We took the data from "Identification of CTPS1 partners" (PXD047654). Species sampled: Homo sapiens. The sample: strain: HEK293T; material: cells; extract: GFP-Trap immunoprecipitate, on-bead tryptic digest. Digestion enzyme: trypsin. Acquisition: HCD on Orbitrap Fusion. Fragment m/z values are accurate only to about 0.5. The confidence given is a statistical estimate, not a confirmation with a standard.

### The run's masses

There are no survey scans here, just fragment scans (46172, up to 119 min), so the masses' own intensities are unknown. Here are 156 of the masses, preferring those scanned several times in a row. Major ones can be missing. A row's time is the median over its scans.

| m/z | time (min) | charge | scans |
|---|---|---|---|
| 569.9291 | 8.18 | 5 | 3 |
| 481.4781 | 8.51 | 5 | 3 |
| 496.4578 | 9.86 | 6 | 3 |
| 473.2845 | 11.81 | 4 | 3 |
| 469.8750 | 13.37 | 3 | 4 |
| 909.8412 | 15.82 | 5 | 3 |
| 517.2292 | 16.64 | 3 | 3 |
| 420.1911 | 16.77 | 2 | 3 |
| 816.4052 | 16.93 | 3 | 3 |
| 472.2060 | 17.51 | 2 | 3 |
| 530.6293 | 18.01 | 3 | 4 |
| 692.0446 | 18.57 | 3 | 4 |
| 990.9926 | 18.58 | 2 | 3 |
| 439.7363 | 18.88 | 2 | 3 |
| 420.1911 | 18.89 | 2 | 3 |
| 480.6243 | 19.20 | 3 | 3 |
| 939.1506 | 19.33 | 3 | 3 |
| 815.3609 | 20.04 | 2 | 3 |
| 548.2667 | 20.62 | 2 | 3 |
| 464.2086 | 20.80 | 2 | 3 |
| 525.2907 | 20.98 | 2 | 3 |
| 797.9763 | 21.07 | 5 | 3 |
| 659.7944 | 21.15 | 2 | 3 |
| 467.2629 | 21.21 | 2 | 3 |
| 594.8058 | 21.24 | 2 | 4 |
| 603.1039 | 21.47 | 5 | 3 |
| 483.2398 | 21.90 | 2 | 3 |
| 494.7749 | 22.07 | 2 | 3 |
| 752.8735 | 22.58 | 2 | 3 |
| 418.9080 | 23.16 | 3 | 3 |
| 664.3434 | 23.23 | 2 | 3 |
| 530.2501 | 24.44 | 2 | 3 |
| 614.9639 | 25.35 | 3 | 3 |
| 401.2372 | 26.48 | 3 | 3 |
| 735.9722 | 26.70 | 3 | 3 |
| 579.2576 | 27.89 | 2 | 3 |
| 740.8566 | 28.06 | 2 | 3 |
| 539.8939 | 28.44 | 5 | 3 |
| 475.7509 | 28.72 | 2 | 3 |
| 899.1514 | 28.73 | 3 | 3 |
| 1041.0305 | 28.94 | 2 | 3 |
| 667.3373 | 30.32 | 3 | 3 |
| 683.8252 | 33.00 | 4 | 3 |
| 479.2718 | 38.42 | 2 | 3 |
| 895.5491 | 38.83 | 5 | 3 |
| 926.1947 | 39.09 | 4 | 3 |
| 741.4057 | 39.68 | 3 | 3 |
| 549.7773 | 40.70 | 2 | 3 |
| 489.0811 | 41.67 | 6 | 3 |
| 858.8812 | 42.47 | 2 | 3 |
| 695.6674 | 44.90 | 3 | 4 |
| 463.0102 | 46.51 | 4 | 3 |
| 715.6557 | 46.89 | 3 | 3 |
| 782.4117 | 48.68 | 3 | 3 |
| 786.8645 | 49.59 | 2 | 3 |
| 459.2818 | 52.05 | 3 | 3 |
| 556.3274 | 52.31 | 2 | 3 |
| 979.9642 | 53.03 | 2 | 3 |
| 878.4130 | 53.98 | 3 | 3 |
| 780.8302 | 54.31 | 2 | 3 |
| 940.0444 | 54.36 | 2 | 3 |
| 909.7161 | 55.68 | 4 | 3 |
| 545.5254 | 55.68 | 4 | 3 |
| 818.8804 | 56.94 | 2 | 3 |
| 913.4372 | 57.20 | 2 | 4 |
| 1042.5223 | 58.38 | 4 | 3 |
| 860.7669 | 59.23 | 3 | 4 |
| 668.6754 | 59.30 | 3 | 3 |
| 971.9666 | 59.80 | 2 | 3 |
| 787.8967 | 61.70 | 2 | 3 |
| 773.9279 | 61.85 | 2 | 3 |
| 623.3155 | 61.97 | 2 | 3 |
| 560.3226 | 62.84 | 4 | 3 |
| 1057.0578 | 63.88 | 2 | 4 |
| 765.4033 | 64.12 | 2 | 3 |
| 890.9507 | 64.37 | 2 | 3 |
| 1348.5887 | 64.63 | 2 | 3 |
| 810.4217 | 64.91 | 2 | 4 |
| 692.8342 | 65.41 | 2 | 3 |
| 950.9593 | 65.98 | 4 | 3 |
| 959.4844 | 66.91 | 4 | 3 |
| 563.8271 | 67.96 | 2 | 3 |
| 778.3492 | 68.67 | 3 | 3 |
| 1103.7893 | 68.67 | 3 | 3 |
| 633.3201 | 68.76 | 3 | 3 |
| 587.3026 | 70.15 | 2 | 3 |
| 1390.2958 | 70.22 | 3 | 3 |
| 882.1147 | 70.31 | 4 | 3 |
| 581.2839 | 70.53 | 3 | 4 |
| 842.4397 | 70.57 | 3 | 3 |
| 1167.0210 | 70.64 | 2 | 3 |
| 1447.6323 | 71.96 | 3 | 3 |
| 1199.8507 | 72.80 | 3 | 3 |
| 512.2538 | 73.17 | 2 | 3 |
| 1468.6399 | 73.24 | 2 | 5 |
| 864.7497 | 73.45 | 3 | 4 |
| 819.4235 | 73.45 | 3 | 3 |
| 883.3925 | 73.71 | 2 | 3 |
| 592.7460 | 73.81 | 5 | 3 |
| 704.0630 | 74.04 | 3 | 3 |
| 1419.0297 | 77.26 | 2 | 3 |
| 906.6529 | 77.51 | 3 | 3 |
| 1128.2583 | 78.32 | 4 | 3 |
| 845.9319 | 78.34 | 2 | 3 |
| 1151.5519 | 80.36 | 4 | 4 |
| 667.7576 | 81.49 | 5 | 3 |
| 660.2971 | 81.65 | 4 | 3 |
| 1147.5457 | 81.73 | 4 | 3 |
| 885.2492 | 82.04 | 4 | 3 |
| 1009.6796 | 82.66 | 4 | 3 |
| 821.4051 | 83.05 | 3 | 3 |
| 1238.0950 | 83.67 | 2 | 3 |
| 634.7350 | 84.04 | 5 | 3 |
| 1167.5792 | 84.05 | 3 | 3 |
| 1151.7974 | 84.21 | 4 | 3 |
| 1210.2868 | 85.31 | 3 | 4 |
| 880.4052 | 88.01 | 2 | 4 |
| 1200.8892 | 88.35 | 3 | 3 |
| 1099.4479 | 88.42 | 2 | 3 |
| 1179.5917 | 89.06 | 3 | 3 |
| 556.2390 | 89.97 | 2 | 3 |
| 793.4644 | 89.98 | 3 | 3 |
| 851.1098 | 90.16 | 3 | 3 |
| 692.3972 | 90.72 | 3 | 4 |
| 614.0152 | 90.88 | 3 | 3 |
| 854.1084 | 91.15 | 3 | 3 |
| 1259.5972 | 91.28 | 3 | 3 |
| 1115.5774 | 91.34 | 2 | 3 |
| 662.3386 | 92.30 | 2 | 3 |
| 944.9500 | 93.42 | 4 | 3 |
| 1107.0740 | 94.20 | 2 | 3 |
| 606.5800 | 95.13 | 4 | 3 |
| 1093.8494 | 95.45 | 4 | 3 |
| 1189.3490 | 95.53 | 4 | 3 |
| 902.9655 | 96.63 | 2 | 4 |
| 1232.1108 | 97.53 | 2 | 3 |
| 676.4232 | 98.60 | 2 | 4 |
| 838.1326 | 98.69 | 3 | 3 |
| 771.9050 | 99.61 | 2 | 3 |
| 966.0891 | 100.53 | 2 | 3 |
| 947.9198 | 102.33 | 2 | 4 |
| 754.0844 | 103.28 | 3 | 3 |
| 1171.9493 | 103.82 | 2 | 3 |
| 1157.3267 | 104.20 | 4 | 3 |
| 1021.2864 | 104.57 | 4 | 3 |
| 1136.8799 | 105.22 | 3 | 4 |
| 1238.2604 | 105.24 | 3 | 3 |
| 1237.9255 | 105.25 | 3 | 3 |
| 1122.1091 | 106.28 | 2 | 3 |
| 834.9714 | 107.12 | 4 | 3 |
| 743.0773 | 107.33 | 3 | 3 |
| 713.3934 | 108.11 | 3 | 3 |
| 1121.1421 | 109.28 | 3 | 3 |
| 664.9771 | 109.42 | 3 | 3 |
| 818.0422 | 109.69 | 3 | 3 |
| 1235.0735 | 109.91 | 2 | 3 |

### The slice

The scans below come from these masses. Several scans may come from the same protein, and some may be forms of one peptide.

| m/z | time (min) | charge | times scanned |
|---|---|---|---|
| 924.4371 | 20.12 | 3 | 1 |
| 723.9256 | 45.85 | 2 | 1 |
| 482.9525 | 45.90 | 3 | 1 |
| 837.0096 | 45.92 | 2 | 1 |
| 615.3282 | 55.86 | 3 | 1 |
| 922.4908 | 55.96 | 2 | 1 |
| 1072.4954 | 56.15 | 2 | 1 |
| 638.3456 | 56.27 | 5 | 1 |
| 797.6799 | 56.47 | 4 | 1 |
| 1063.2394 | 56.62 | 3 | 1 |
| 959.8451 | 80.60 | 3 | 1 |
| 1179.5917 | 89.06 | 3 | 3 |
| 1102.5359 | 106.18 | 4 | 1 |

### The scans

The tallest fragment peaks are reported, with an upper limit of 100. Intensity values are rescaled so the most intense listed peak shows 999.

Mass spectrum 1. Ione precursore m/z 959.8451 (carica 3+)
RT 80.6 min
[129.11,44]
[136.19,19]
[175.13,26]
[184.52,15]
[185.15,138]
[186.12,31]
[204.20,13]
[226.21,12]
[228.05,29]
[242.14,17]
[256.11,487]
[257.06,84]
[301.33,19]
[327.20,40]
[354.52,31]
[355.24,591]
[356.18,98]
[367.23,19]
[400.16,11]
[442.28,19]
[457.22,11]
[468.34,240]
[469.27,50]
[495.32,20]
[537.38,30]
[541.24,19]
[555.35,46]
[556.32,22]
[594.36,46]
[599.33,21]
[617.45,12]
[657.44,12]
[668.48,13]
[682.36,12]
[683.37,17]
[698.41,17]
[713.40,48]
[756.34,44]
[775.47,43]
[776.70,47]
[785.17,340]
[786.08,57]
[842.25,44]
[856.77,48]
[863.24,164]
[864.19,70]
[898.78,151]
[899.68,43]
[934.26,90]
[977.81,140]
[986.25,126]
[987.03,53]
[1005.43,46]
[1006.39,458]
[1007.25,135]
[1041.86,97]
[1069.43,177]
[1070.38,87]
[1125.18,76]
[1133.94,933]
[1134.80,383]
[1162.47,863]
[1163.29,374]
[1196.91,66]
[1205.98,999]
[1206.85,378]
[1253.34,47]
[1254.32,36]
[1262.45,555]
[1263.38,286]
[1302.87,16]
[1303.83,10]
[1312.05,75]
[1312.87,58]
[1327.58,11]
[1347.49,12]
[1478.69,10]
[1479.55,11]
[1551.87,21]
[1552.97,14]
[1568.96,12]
Fragment assignments:
175.13,y1
185.15,b2
228.05,a3
256.11,b3
327.20,a4
355.24,b4
356.18,b4 iso1
468.34,b5
469.27,b5 iso1
537.38,b6-H2O
555.35,b6
556.32,b6 iso1
594.36,b7-H2O
756.34,y26+++
785.17,y17++
863.24,y19++
898.78,y20++ or y31+++
934.26,y21++
977.81,y22++
1006.39,y23++
1041.86,y24++
1133.94,y26++
1162.47,y27++
1205.98,y28++
1253.34,y29-H2O++
1262.45,y29++
1312.05,y30++
1551.87,y17-NH3
1552.97,y17-NH3 iso1
1568.96,y17
Candidates:
1) [+42.0106]-AAAVLSGPSAGSAAGVPGGTGGLSAVSSGPRLR (prob. 0.90)

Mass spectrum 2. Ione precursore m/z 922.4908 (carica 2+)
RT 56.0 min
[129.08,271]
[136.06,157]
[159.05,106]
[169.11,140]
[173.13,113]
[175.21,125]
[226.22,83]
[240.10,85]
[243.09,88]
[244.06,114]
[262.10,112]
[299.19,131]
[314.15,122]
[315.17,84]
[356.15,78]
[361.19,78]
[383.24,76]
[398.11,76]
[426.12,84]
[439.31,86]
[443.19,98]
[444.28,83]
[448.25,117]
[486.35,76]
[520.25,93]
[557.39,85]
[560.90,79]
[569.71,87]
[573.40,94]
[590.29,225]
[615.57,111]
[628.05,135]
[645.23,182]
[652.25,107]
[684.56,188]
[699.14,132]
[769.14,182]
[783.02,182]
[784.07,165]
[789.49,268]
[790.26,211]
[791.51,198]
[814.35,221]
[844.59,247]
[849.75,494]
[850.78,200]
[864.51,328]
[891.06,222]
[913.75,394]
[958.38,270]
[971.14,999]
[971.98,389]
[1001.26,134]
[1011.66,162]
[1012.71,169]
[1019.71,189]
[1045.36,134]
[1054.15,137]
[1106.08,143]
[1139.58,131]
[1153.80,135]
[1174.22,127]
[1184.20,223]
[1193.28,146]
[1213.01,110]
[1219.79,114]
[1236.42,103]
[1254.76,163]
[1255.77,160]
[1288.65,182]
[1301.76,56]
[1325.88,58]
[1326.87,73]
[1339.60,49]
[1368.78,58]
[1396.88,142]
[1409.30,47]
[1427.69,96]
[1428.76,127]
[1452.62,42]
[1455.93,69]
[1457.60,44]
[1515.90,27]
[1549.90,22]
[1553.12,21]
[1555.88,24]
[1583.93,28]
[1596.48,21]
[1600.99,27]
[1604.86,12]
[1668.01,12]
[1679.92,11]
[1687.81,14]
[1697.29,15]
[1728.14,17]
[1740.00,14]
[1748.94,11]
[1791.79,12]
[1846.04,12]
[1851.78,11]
Fragment assignments:
129.08,y1-H2O
226.22,b2-H2O
244.06,b2
262.10,y2
361.19,y3
448.25,y4 or b4
573.40,y6-NH3
590.29,y6
628.05,b11++
652.25,b6
699.14,y13++ or b13++
849.75,b16++
864.51,b8
913.75,parent-H2O++
1011.66,b9
1139.58,b10
1254.76,b11
1255.77,b11 iso1
1325.88,b12
1339.60,y12
1368.78,a13
1396.88,y13 or b13
1455.93,a14
1583.93,y15-NH3
1600.99,y15
1679.92,b16-H2O
1740.00,y16-NH3
Candidates:
1) SRGFGFVLFKDAASVDK (prob. 0.99)

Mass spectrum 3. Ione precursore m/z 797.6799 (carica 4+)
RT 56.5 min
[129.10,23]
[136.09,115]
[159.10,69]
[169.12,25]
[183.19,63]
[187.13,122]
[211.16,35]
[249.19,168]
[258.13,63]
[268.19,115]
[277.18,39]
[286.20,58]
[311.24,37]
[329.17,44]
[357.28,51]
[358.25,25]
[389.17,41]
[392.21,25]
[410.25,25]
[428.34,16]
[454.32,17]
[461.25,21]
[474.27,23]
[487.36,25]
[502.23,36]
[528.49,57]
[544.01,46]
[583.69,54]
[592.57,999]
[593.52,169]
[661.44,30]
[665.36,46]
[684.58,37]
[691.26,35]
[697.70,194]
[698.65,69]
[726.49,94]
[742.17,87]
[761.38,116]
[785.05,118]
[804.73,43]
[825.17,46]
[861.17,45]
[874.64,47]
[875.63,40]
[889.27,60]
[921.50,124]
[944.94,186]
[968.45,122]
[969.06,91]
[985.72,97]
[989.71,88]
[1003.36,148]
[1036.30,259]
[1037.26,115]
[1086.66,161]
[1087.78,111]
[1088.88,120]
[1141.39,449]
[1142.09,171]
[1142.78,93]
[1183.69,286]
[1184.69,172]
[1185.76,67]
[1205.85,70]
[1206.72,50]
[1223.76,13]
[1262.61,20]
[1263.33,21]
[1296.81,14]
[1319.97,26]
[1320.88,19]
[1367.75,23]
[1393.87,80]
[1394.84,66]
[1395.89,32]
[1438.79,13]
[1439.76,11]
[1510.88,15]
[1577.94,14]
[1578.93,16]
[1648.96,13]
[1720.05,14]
Fragment assignments:
129.10,y1-H2O
159.10,a2
169.12,b2-H2O
187.13,b2
258.13,a3
268.19,b3-H2O
286.20,b3
357.28,b4
410.25,b5-H2O
428.34,b5
487.36,y4
544.01,y10++
592.57,y11++
697.70,y13++
944.94,y27+++
968.45,y28+++
989.71,y9 or y19++
1003.36,b20++
1086.66,y10
1087.78,y10 iso1
1183.69,y11
1184.69,y11 iso1
1296.81,y12
1393.87,y13
1394.84,y13 iso1
Candidates:
1) VSVAAGSEEDHKLGTLSLPLPPAQTSDRLAK (prob. 0.90)

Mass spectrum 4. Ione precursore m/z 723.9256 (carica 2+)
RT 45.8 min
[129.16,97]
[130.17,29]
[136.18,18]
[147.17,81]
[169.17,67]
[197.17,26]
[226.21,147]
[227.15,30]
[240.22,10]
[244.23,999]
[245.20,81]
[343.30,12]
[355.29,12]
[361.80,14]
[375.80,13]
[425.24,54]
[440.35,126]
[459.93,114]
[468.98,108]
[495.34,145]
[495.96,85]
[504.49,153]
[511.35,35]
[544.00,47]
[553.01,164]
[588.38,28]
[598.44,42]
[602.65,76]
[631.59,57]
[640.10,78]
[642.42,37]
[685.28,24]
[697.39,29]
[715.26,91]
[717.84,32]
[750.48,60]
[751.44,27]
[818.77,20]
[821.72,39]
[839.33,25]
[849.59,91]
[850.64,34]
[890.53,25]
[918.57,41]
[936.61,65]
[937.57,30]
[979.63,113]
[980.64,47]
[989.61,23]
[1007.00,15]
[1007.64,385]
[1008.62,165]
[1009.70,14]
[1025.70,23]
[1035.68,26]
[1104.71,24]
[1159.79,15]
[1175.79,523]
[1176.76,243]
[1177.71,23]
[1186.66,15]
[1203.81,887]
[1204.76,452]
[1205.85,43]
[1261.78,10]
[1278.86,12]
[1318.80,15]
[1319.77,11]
Fragment assignments:
129.16,y1-H2O
147.17,y1
169.17,b2
226.21,y2-H2O
244.23,y2
343.30,y3
440.35,y4
459.93,b10-H2O++
468.98,b10++
495.34,b11-H2O++
504.49,b11++ or y11-H2O++
511.35,y5
553.01,b12++
598.44,y6
640.10,y13++
697.39,y7
715.26,parent-H2O++
750.48,b8
751.44,b8 iso1
849.59,b9
918.57,b10-H2O
936.61,b10
937.57,b10 iso1
979.63,a11
989.61,b11-H2O
1007.64,b11
1025.70,y11
1104.71,b12
1175.79,a13
1203.81,b13
1204.76,b13 iso1
1261.78,y13-NH3
Candidates:
1) PAPRGTGIVSAPVPK (prob. 0.99)

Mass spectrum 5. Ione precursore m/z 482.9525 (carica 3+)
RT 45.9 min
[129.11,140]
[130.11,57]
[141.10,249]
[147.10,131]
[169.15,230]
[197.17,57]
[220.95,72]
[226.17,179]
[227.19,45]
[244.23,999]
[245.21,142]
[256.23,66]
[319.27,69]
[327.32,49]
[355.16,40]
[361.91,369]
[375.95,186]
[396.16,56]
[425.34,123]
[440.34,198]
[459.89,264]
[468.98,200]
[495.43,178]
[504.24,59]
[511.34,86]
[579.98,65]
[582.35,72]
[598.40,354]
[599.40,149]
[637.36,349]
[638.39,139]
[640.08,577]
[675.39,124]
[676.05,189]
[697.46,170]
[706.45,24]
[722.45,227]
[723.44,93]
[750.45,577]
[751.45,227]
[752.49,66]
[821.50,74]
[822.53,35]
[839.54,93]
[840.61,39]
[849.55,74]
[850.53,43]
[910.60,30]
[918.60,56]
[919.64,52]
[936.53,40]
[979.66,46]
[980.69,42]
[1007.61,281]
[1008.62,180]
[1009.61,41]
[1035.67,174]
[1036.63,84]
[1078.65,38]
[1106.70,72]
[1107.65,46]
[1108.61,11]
The same neutral mass as scan 4, at another charge and at about the same time. Recurring here: that scan's b11, y1, y2, y4, y5, y6, y7 and y13++.
Fragment assignments:
129.11,y1-H2O
141.10,a2
147.10,y1
169.15,b2
226.17,y2-H2O
244.23,y2
256.23,y5++
319.27,b7++
375.95,b8++
425.34,b9++ or y9-H2O++
440.34,y4
459.89,b10-H2O++
468.98,b10++
495.43,b11-H2O++
511.34,y5
582.35,y12-H2O++
598.40,y6
599.40,y6 iso1
637.36,b7
638.39,b7 iso1
640.08,y13++
675.39,y14++
697.46,y7
750.45,b8
751.45,b8 iso1
849.55,b9
918.60,b10-H2O
936.53,b10
1007.61,b11
1008.62,b11 iso1
Candidates:
1) PAPRGTGIVSAPVPK (prob. 0.99)

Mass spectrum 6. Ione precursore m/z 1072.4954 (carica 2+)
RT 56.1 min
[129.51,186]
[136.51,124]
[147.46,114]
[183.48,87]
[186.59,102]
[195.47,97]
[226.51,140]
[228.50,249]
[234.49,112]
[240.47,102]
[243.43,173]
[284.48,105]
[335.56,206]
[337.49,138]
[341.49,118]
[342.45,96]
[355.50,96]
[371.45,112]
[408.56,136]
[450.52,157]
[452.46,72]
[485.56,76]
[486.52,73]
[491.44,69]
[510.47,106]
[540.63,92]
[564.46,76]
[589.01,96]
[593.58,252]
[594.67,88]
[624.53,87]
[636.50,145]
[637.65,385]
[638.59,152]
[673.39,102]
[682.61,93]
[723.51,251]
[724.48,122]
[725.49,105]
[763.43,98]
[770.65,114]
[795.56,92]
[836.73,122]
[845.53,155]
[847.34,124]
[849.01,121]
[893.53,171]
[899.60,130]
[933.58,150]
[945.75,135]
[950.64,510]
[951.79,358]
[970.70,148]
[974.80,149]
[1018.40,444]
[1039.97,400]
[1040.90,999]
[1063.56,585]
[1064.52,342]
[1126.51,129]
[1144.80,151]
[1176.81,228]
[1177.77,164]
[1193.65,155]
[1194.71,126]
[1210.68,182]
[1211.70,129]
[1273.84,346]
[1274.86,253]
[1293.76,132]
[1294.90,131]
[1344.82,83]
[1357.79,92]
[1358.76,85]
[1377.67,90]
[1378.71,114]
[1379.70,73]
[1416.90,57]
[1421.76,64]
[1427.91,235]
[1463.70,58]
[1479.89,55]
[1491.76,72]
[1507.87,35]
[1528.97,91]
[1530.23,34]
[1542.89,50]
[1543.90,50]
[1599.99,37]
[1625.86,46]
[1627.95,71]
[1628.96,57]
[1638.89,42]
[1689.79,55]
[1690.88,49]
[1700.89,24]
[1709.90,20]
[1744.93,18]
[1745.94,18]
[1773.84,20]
Fragment assignments:
147.46,y1
234.49,y2
243.43,b2
335.56,y3
371.45,b3
450.52,y4
636.50,y5
723.51,y6
724.48,y6 iso1
836.73,y7
893.53,y8
933.58,b8
950.64,y9
951.79,y9 iso1
1193.65,b10
1194.71,b10 iso1
1210.68,y11
1211.70,y11 iso1
1357.79,y12
1358.76,y12 iso1
1479.89,a14
1507.87,b14
1542.89,y14
1543.90,y14 iso1
Candidates:
1) NQQDDGKM[+15.9949]FIGGLSWDTSK picked at isotope +1 (prob. 0.99)

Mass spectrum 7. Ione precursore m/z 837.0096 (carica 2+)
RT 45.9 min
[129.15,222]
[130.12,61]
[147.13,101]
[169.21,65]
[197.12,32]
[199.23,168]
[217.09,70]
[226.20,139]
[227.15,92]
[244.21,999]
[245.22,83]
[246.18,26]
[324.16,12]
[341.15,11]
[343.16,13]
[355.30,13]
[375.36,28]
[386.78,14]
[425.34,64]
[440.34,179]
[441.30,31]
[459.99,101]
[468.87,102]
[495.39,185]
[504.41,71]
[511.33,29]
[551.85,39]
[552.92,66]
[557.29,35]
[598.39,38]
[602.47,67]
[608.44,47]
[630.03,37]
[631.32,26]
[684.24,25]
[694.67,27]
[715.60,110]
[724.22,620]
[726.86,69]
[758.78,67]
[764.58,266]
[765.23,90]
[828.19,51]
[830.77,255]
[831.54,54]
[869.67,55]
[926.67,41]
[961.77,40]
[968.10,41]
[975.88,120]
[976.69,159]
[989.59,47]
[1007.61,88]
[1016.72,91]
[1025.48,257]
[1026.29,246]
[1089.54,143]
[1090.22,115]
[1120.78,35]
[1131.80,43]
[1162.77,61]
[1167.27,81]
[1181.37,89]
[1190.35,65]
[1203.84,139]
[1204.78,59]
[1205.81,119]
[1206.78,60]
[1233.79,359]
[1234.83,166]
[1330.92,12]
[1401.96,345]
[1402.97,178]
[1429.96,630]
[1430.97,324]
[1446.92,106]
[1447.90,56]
Relative to scan 4, this peptide measures about 226.17 Da heavier. Shared peaks include scan 4's y1, y2, y4, y5 and y6. Shifted by that mass: scan 4's b8 to 976.69 (b10 here), b10 to 1162.77 (b12 here), b11 to 1233.79 (b13 here), b12 to 1330.92 (b14 here), b13 to 1429.96 (b15 here).
Fragment assignments:
129.15,y1-H2O
147.13,y1
199.23,a2
226.20,y2-H2O
244.21,y2
425.34,y9-H2O++
440.34,y4
441.30,y4 iso1
504.41,y11-H2O++
511.33,y5
598.39,y6
724.22,y15++
828.19,parent-H2O++
976.69,b10
1007.61,y11-H2O
1162.77,b12
1205.81,a13
1233.79,b13
1234.83,b13 iso1
1330.92,b14
1401.96,a15
1429.96,b15
1430.97,b15 iso1
1446.92,y15
1447.90,y15 iso1
Candidates:
1) LIPAPRGTGIVSAPVPK (prob. 0.99)

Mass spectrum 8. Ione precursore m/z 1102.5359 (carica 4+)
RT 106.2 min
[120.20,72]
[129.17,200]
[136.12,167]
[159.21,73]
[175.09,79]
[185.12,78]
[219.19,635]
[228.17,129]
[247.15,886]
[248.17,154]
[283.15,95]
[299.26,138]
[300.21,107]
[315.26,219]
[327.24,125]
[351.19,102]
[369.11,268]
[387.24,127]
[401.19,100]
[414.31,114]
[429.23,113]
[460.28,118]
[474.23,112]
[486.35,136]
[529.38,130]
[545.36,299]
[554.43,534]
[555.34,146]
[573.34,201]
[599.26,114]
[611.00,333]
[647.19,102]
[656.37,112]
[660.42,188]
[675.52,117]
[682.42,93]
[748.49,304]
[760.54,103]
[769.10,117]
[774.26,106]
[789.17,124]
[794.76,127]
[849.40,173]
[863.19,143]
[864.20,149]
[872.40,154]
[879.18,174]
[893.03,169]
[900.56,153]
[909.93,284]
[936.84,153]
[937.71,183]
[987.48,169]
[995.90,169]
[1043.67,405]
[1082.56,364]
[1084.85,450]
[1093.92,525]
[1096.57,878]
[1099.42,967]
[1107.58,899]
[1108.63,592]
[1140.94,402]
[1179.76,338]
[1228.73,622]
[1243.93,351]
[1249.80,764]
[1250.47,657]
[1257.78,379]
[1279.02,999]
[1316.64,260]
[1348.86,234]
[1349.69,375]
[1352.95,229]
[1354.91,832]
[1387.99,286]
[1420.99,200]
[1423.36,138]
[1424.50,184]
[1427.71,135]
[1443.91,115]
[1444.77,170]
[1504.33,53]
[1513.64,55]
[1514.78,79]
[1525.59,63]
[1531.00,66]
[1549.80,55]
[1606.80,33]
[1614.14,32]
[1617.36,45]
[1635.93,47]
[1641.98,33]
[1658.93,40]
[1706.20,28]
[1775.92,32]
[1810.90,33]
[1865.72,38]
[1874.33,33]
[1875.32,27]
Fragment assignments:
120.20,F immonium
136.12,Y immonium
175.09,y1
219.19,a2
247.15,b2
401.19,y3-NH3
460.28,b5
554.43,y9++
573.34,b6
611.00,y10++
647.19,y5
660.42,b7
675.52,y11++
748.49,y6
789.17,y13++
864.20,y22+++
872.40,b9
909.93,y15++
1107.58,y9
1108.63,y9 iso1
1140.94,y20++
1249.80,y32+++
1279.02,y33+++
1316.64,y34+++
1349.69,y11
1424.50,y24++
1444.77,y12-H2O
1874.33,y32++
Candidates:
1) VFVGGLSPDTSEEQIKEYFGAFGEIENIELPM[+15.9949]DTKTNER picked at isotope +1 (prob. 0.98)

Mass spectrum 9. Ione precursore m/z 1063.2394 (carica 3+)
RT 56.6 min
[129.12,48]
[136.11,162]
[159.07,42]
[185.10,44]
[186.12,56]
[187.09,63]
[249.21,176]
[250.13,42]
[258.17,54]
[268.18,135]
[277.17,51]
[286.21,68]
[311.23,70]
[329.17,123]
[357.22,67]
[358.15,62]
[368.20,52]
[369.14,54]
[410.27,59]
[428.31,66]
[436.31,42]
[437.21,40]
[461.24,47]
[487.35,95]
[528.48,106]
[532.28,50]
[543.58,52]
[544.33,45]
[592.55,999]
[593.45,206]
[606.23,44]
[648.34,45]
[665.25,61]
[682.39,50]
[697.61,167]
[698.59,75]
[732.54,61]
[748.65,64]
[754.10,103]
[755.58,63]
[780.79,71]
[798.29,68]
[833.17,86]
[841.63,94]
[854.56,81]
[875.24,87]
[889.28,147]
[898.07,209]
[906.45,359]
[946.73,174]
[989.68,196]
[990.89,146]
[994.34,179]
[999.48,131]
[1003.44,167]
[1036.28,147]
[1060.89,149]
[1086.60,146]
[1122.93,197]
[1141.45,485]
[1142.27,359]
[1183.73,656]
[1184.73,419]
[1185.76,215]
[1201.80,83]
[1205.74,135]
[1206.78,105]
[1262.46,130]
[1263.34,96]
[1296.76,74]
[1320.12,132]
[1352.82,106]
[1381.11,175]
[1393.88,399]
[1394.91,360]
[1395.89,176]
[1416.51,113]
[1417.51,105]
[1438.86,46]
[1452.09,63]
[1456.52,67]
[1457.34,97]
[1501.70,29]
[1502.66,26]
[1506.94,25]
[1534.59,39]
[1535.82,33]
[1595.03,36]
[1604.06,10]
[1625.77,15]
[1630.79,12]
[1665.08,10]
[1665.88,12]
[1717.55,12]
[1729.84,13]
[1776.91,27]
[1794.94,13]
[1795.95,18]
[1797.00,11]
Same neutral mass as scan 3, in a different charge state and at about the same time. Shared peaks include that scan's b20++, y4, y10, y11, y11++, y12, y13 and y13++.
Fragment assignments:
129.12,y1-H2O
159.07,a2
187.09,b2
258.17,a3
268.18,b3-H2O
286.21,b3
357.22,b4
410.27,b5-H2O
428.31,b5
487.35,y4
592.55,y11++
697.61,y13++
732.54,b15-H2O++
748.65,y21+++
754.10,y14++
841.63,b17++
889.28,b18-H2O++
898.07,b18++
946.73,b19++
989.68,y9
994.34,b20-H2O++
1003.44,b20++
1086.60,y10
1183.73,y11
1184.73,y11 iso1
1296.76,y12
1381.11,y26++
1393.88,y13
1394.91,y13 iso1
1416.51,y27++
1452.09,y28++
1501.70,y29++
1506.94,y14
1595.03,b16
1776.91,b18-H2O
1794.94,b18
Candidates:
1) VSVAAGSEEDHKLGTLSLPLPPAQTSDRLAK (prob. 0.90)

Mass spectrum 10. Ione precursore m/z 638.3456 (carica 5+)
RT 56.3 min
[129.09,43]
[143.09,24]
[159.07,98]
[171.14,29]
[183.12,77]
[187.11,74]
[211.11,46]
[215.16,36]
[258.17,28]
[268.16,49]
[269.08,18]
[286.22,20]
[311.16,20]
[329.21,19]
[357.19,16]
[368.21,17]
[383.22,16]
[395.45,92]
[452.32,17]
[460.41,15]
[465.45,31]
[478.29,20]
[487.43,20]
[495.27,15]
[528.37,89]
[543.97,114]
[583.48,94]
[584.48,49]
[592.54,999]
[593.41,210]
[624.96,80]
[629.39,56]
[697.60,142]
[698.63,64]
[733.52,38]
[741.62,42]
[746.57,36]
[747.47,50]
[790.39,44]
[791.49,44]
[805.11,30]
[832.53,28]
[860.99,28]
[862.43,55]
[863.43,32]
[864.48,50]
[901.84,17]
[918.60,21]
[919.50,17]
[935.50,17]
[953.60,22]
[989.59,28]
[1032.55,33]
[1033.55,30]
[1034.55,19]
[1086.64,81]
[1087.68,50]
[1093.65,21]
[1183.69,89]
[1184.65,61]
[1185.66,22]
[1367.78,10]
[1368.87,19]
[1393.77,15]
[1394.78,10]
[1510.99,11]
The same neutral mass as scan 3, at another charge and at about the same time. The peaks in common include that scan's b3, b4, y4, y10, y10++, y11, y11++ and y13++.
Fragment assignments:
129.09,y1-H2O
159.07,a2
187.11,b2
258.17,a3
268.16,b3-H2O
286.22,b3
357.19,b4
487.43,y4
543.97,y10++
583.48,y11-H2O++
592.54,y11++
697.60,y13++
741.62,b15++
790.39,y7
832.53,b17-H2O++
918.60,y8
1086.64,y10
1087.68,y10 iso1
1183.69,y11
1184.65,y11 iso1
Candidates:
1) VSVAAGSEEDHKLGTLSLPLPPAQTSDRLAK (prob. 0.99)

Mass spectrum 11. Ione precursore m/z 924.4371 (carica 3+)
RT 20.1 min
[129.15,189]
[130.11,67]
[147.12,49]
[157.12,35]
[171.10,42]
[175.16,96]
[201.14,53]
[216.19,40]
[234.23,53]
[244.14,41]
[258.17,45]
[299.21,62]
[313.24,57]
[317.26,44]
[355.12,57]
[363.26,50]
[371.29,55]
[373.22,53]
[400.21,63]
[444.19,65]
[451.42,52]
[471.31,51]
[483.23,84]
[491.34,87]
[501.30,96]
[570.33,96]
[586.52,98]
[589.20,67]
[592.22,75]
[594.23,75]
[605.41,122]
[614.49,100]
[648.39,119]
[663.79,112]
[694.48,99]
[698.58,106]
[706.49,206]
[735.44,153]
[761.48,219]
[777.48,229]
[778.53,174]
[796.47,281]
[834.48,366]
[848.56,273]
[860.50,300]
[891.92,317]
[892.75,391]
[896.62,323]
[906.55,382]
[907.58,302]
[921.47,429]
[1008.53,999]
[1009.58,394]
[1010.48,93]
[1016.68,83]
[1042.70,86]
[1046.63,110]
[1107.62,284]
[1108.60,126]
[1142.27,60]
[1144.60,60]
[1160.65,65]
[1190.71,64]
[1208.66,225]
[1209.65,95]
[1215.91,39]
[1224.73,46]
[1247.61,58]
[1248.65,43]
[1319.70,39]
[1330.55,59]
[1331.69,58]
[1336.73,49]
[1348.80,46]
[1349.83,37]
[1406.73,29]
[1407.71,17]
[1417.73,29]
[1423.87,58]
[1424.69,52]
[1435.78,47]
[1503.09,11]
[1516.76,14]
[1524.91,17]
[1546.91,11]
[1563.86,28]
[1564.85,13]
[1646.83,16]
Fragment assignments:
129.15,y1-H2O
147.12,y1
216.19,y2-H2O
234.23,y2
363.26,y3
371.29,b3
491.34,y5
605.41,y6
614.49,b5
706.49,y7
761.48,b6
777.48,y8
834.48,y9
848.56,b7
921.47,y10
1008.53,y11
1009.58,y11 iso1
1046.63,b9
1107.62,y12
1108.60,y12 iso1
1160.65,b10
1190.71,y13-H2O
1208.66,y13
1209.65,y13 iso1
1247.61,b11
1248.65,b11 iso1
1319.70,y14-NH3
1336.73,y14
1348.80,b12
1349.83,b12 iso1
1406.73,y15-NH3
1407.71,y15-NH3 iso1
1417.73,b13-H2O
1423.87,y15
1424.69,y15 iso1
1435.78,b13
1524.91,y16
1563.86,b14
1564.85,b14 iso1
1646.83,b15-H2O
Candidates:
1) IKENEFSPTNSTSQTVSSGATNGAESK (prob. 0.99)

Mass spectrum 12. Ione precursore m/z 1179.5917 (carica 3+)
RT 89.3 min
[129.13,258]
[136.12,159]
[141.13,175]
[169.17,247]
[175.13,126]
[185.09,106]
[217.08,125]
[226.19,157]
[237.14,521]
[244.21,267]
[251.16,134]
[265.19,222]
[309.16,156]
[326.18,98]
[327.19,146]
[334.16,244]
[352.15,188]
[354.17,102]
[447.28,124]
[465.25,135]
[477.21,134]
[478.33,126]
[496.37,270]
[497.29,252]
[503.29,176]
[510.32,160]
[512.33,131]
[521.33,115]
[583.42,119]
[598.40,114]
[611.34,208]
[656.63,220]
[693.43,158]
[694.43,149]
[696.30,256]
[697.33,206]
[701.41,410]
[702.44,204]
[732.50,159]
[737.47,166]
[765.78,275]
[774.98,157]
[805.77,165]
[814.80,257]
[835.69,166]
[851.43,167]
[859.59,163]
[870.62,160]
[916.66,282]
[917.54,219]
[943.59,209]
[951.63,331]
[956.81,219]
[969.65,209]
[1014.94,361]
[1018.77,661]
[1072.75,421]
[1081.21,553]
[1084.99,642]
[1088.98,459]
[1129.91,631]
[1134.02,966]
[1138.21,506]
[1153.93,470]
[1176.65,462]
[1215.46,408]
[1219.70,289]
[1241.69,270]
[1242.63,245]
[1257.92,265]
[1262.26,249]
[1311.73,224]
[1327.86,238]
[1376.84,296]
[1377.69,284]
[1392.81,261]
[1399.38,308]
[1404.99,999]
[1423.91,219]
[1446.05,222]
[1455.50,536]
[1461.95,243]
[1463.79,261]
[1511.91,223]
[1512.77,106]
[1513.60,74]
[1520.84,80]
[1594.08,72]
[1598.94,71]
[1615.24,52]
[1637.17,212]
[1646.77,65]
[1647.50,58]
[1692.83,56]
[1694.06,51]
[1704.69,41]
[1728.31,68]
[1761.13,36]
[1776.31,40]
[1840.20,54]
Fragment assignments:
129.13,y1-H2O
136.12,Y immonium
237.14,a2
265.19,b2
334.16,b3-H2O
352.15,b3
496.37,y4
611.34,y5
732.50,y12++
859.59,y7
1014.94,b25+++
1081.21,b18++
1084.99,y18++
1129.91,b19++
1376.84,y11
1377.69,y11 iso1
1404.99,y23++
1455.50,y24++
1463.79,y12 or b24++
1511.91,y25++
1598.94,b13
1637.17,y27++ or b27-H2O++
1646.77,b27++
1692.83,y14
1840.20,y15
Candidates:
1) TYSYLTPDLWKETVFTKSPYQEFTDHLVK (prob. 0.99)

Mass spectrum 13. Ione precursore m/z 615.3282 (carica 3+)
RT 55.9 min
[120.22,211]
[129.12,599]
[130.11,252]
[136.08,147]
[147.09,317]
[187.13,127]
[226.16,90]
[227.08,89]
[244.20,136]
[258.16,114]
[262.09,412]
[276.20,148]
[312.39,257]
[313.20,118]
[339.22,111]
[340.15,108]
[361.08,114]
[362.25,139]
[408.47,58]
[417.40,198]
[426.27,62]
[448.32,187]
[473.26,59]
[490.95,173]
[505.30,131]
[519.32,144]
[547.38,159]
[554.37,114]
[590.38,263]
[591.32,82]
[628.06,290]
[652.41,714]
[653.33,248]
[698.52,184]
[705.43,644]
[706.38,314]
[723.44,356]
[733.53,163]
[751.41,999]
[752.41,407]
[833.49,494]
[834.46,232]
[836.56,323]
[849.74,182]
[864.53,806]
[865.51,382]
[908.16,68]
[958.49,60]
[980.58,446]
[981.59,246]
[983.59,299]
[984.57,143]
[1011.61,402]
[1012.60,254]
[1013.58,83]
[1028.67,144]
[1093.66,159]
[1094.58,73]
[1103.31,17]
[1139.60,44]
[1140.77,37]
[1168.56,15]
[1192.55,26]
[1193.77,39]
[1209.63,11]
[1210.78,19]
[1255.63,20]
Same neutral mass as scan 2, at another charge and at about the same time. Recurring here: that scan's b6, b8, b9, b10, b11++, b16++, y2 and y6.
Fragment assignments:
120.22,F immonium
129.12,y1-H2O
147.09,y1
226.16,b2-H2O
244.20,b2 or y2-H2O
262.09,y2
408.47,y8-H2O++
417.40,y8++
448.32,y4 or b4
490.95,y9++
505.30,b5
519.32,y5
547.38,y10++
590.38,y6
591.32,y6 iso1
628.06,b11++
652.41,b6
653.33,b6 iso1
705.43,y7
706.38,y7 iso1
723.44,a7
733.53,b14-H2O++ or b7-H2O
751.41,b7
752.41,b7 iso1
833.49,y8
834.46,y8 iso1
849.74,b16++
864.53,b8
865.51,b8 iso1
980.58,y9
981.59,y9 iso1
1011.61,b9
1012.60,b9 iso1
1093.66,y10
1094.58,y10 iso1
1139.60,b10
1140.77,b10 iso1
1192.55,y11
Candidates:
1) SRGFGFVLFKDAASVDK (prob. 0.99)

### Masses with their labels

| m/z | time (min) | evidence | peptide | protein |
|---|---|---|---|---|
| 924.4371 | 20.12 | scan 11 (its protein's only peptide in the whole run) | IKENEFSPTNSTSQTVSSGATNGAESK | APC (rests on one peptide) |
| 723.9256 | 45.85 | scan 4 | PAPRGTGIVSAPVPK | RPS2 |
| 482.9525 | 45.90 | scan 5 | PAPRGTGIVSAPVPK | RPS2 |
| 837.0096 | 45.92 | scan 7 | LIPAPRGTGIVSAPVPK | RPS2 |
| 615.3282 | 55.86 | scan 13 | SRGFGFVLFKDAASVDK | HNRNPDL |
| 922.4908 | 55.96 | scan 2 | SRGFGFVLFKDAASVDK | HNRNPDL |
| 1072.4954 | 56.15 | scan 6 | NQQDDGKM[+15.9949]FIGGLSWDTSK picked at isotope +1 | HNRNPDL |
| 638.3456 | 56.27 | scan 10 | VSVAAGSEEDHKLGTLSLPLPPAQTSDRLAK | POLR1E |
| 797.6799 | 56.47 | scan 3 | VSVAAGSEEDHKLGTLSLPLPPAQTSDRLAK | POLR1E |
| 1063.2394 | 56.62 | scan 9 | VSVAAGSEEDHKLGTLSLPLPPAQTSDRLAK | POLR1E |
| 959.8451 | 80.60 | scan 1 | [+42.0106]-AAAVLSGPSAGSAAGVPGGTGGLSAVSSGPRLR | PELP1 |
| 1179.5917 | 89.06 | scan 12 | TYSYLTPDLWKETVFTKSPYQEFTDHLVK | RPS2 |
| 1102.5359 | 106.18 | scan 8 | VFVGGLSPDTSEEQIKEYFGAFGEIENIELPM[+15.9949]DTKTNER picked at isotope +1 | HNRNPDL |

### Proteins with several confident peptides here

- Scans 2, 6, 8 and 13: 3 peptides of Heterogeneous nuclear ribonucleoprotein D-like (HNRNPDL, O14979). These scans cover residues 143-161, 188-204 and 235-273 of its 420 residues.
- Scans 4, 5, 7 and 12: 3 peptides of Small ribosomal subunit protein uS5 (RPS2, P15880). These scans cover residues 195-211 and 247-275 of its 293 residues.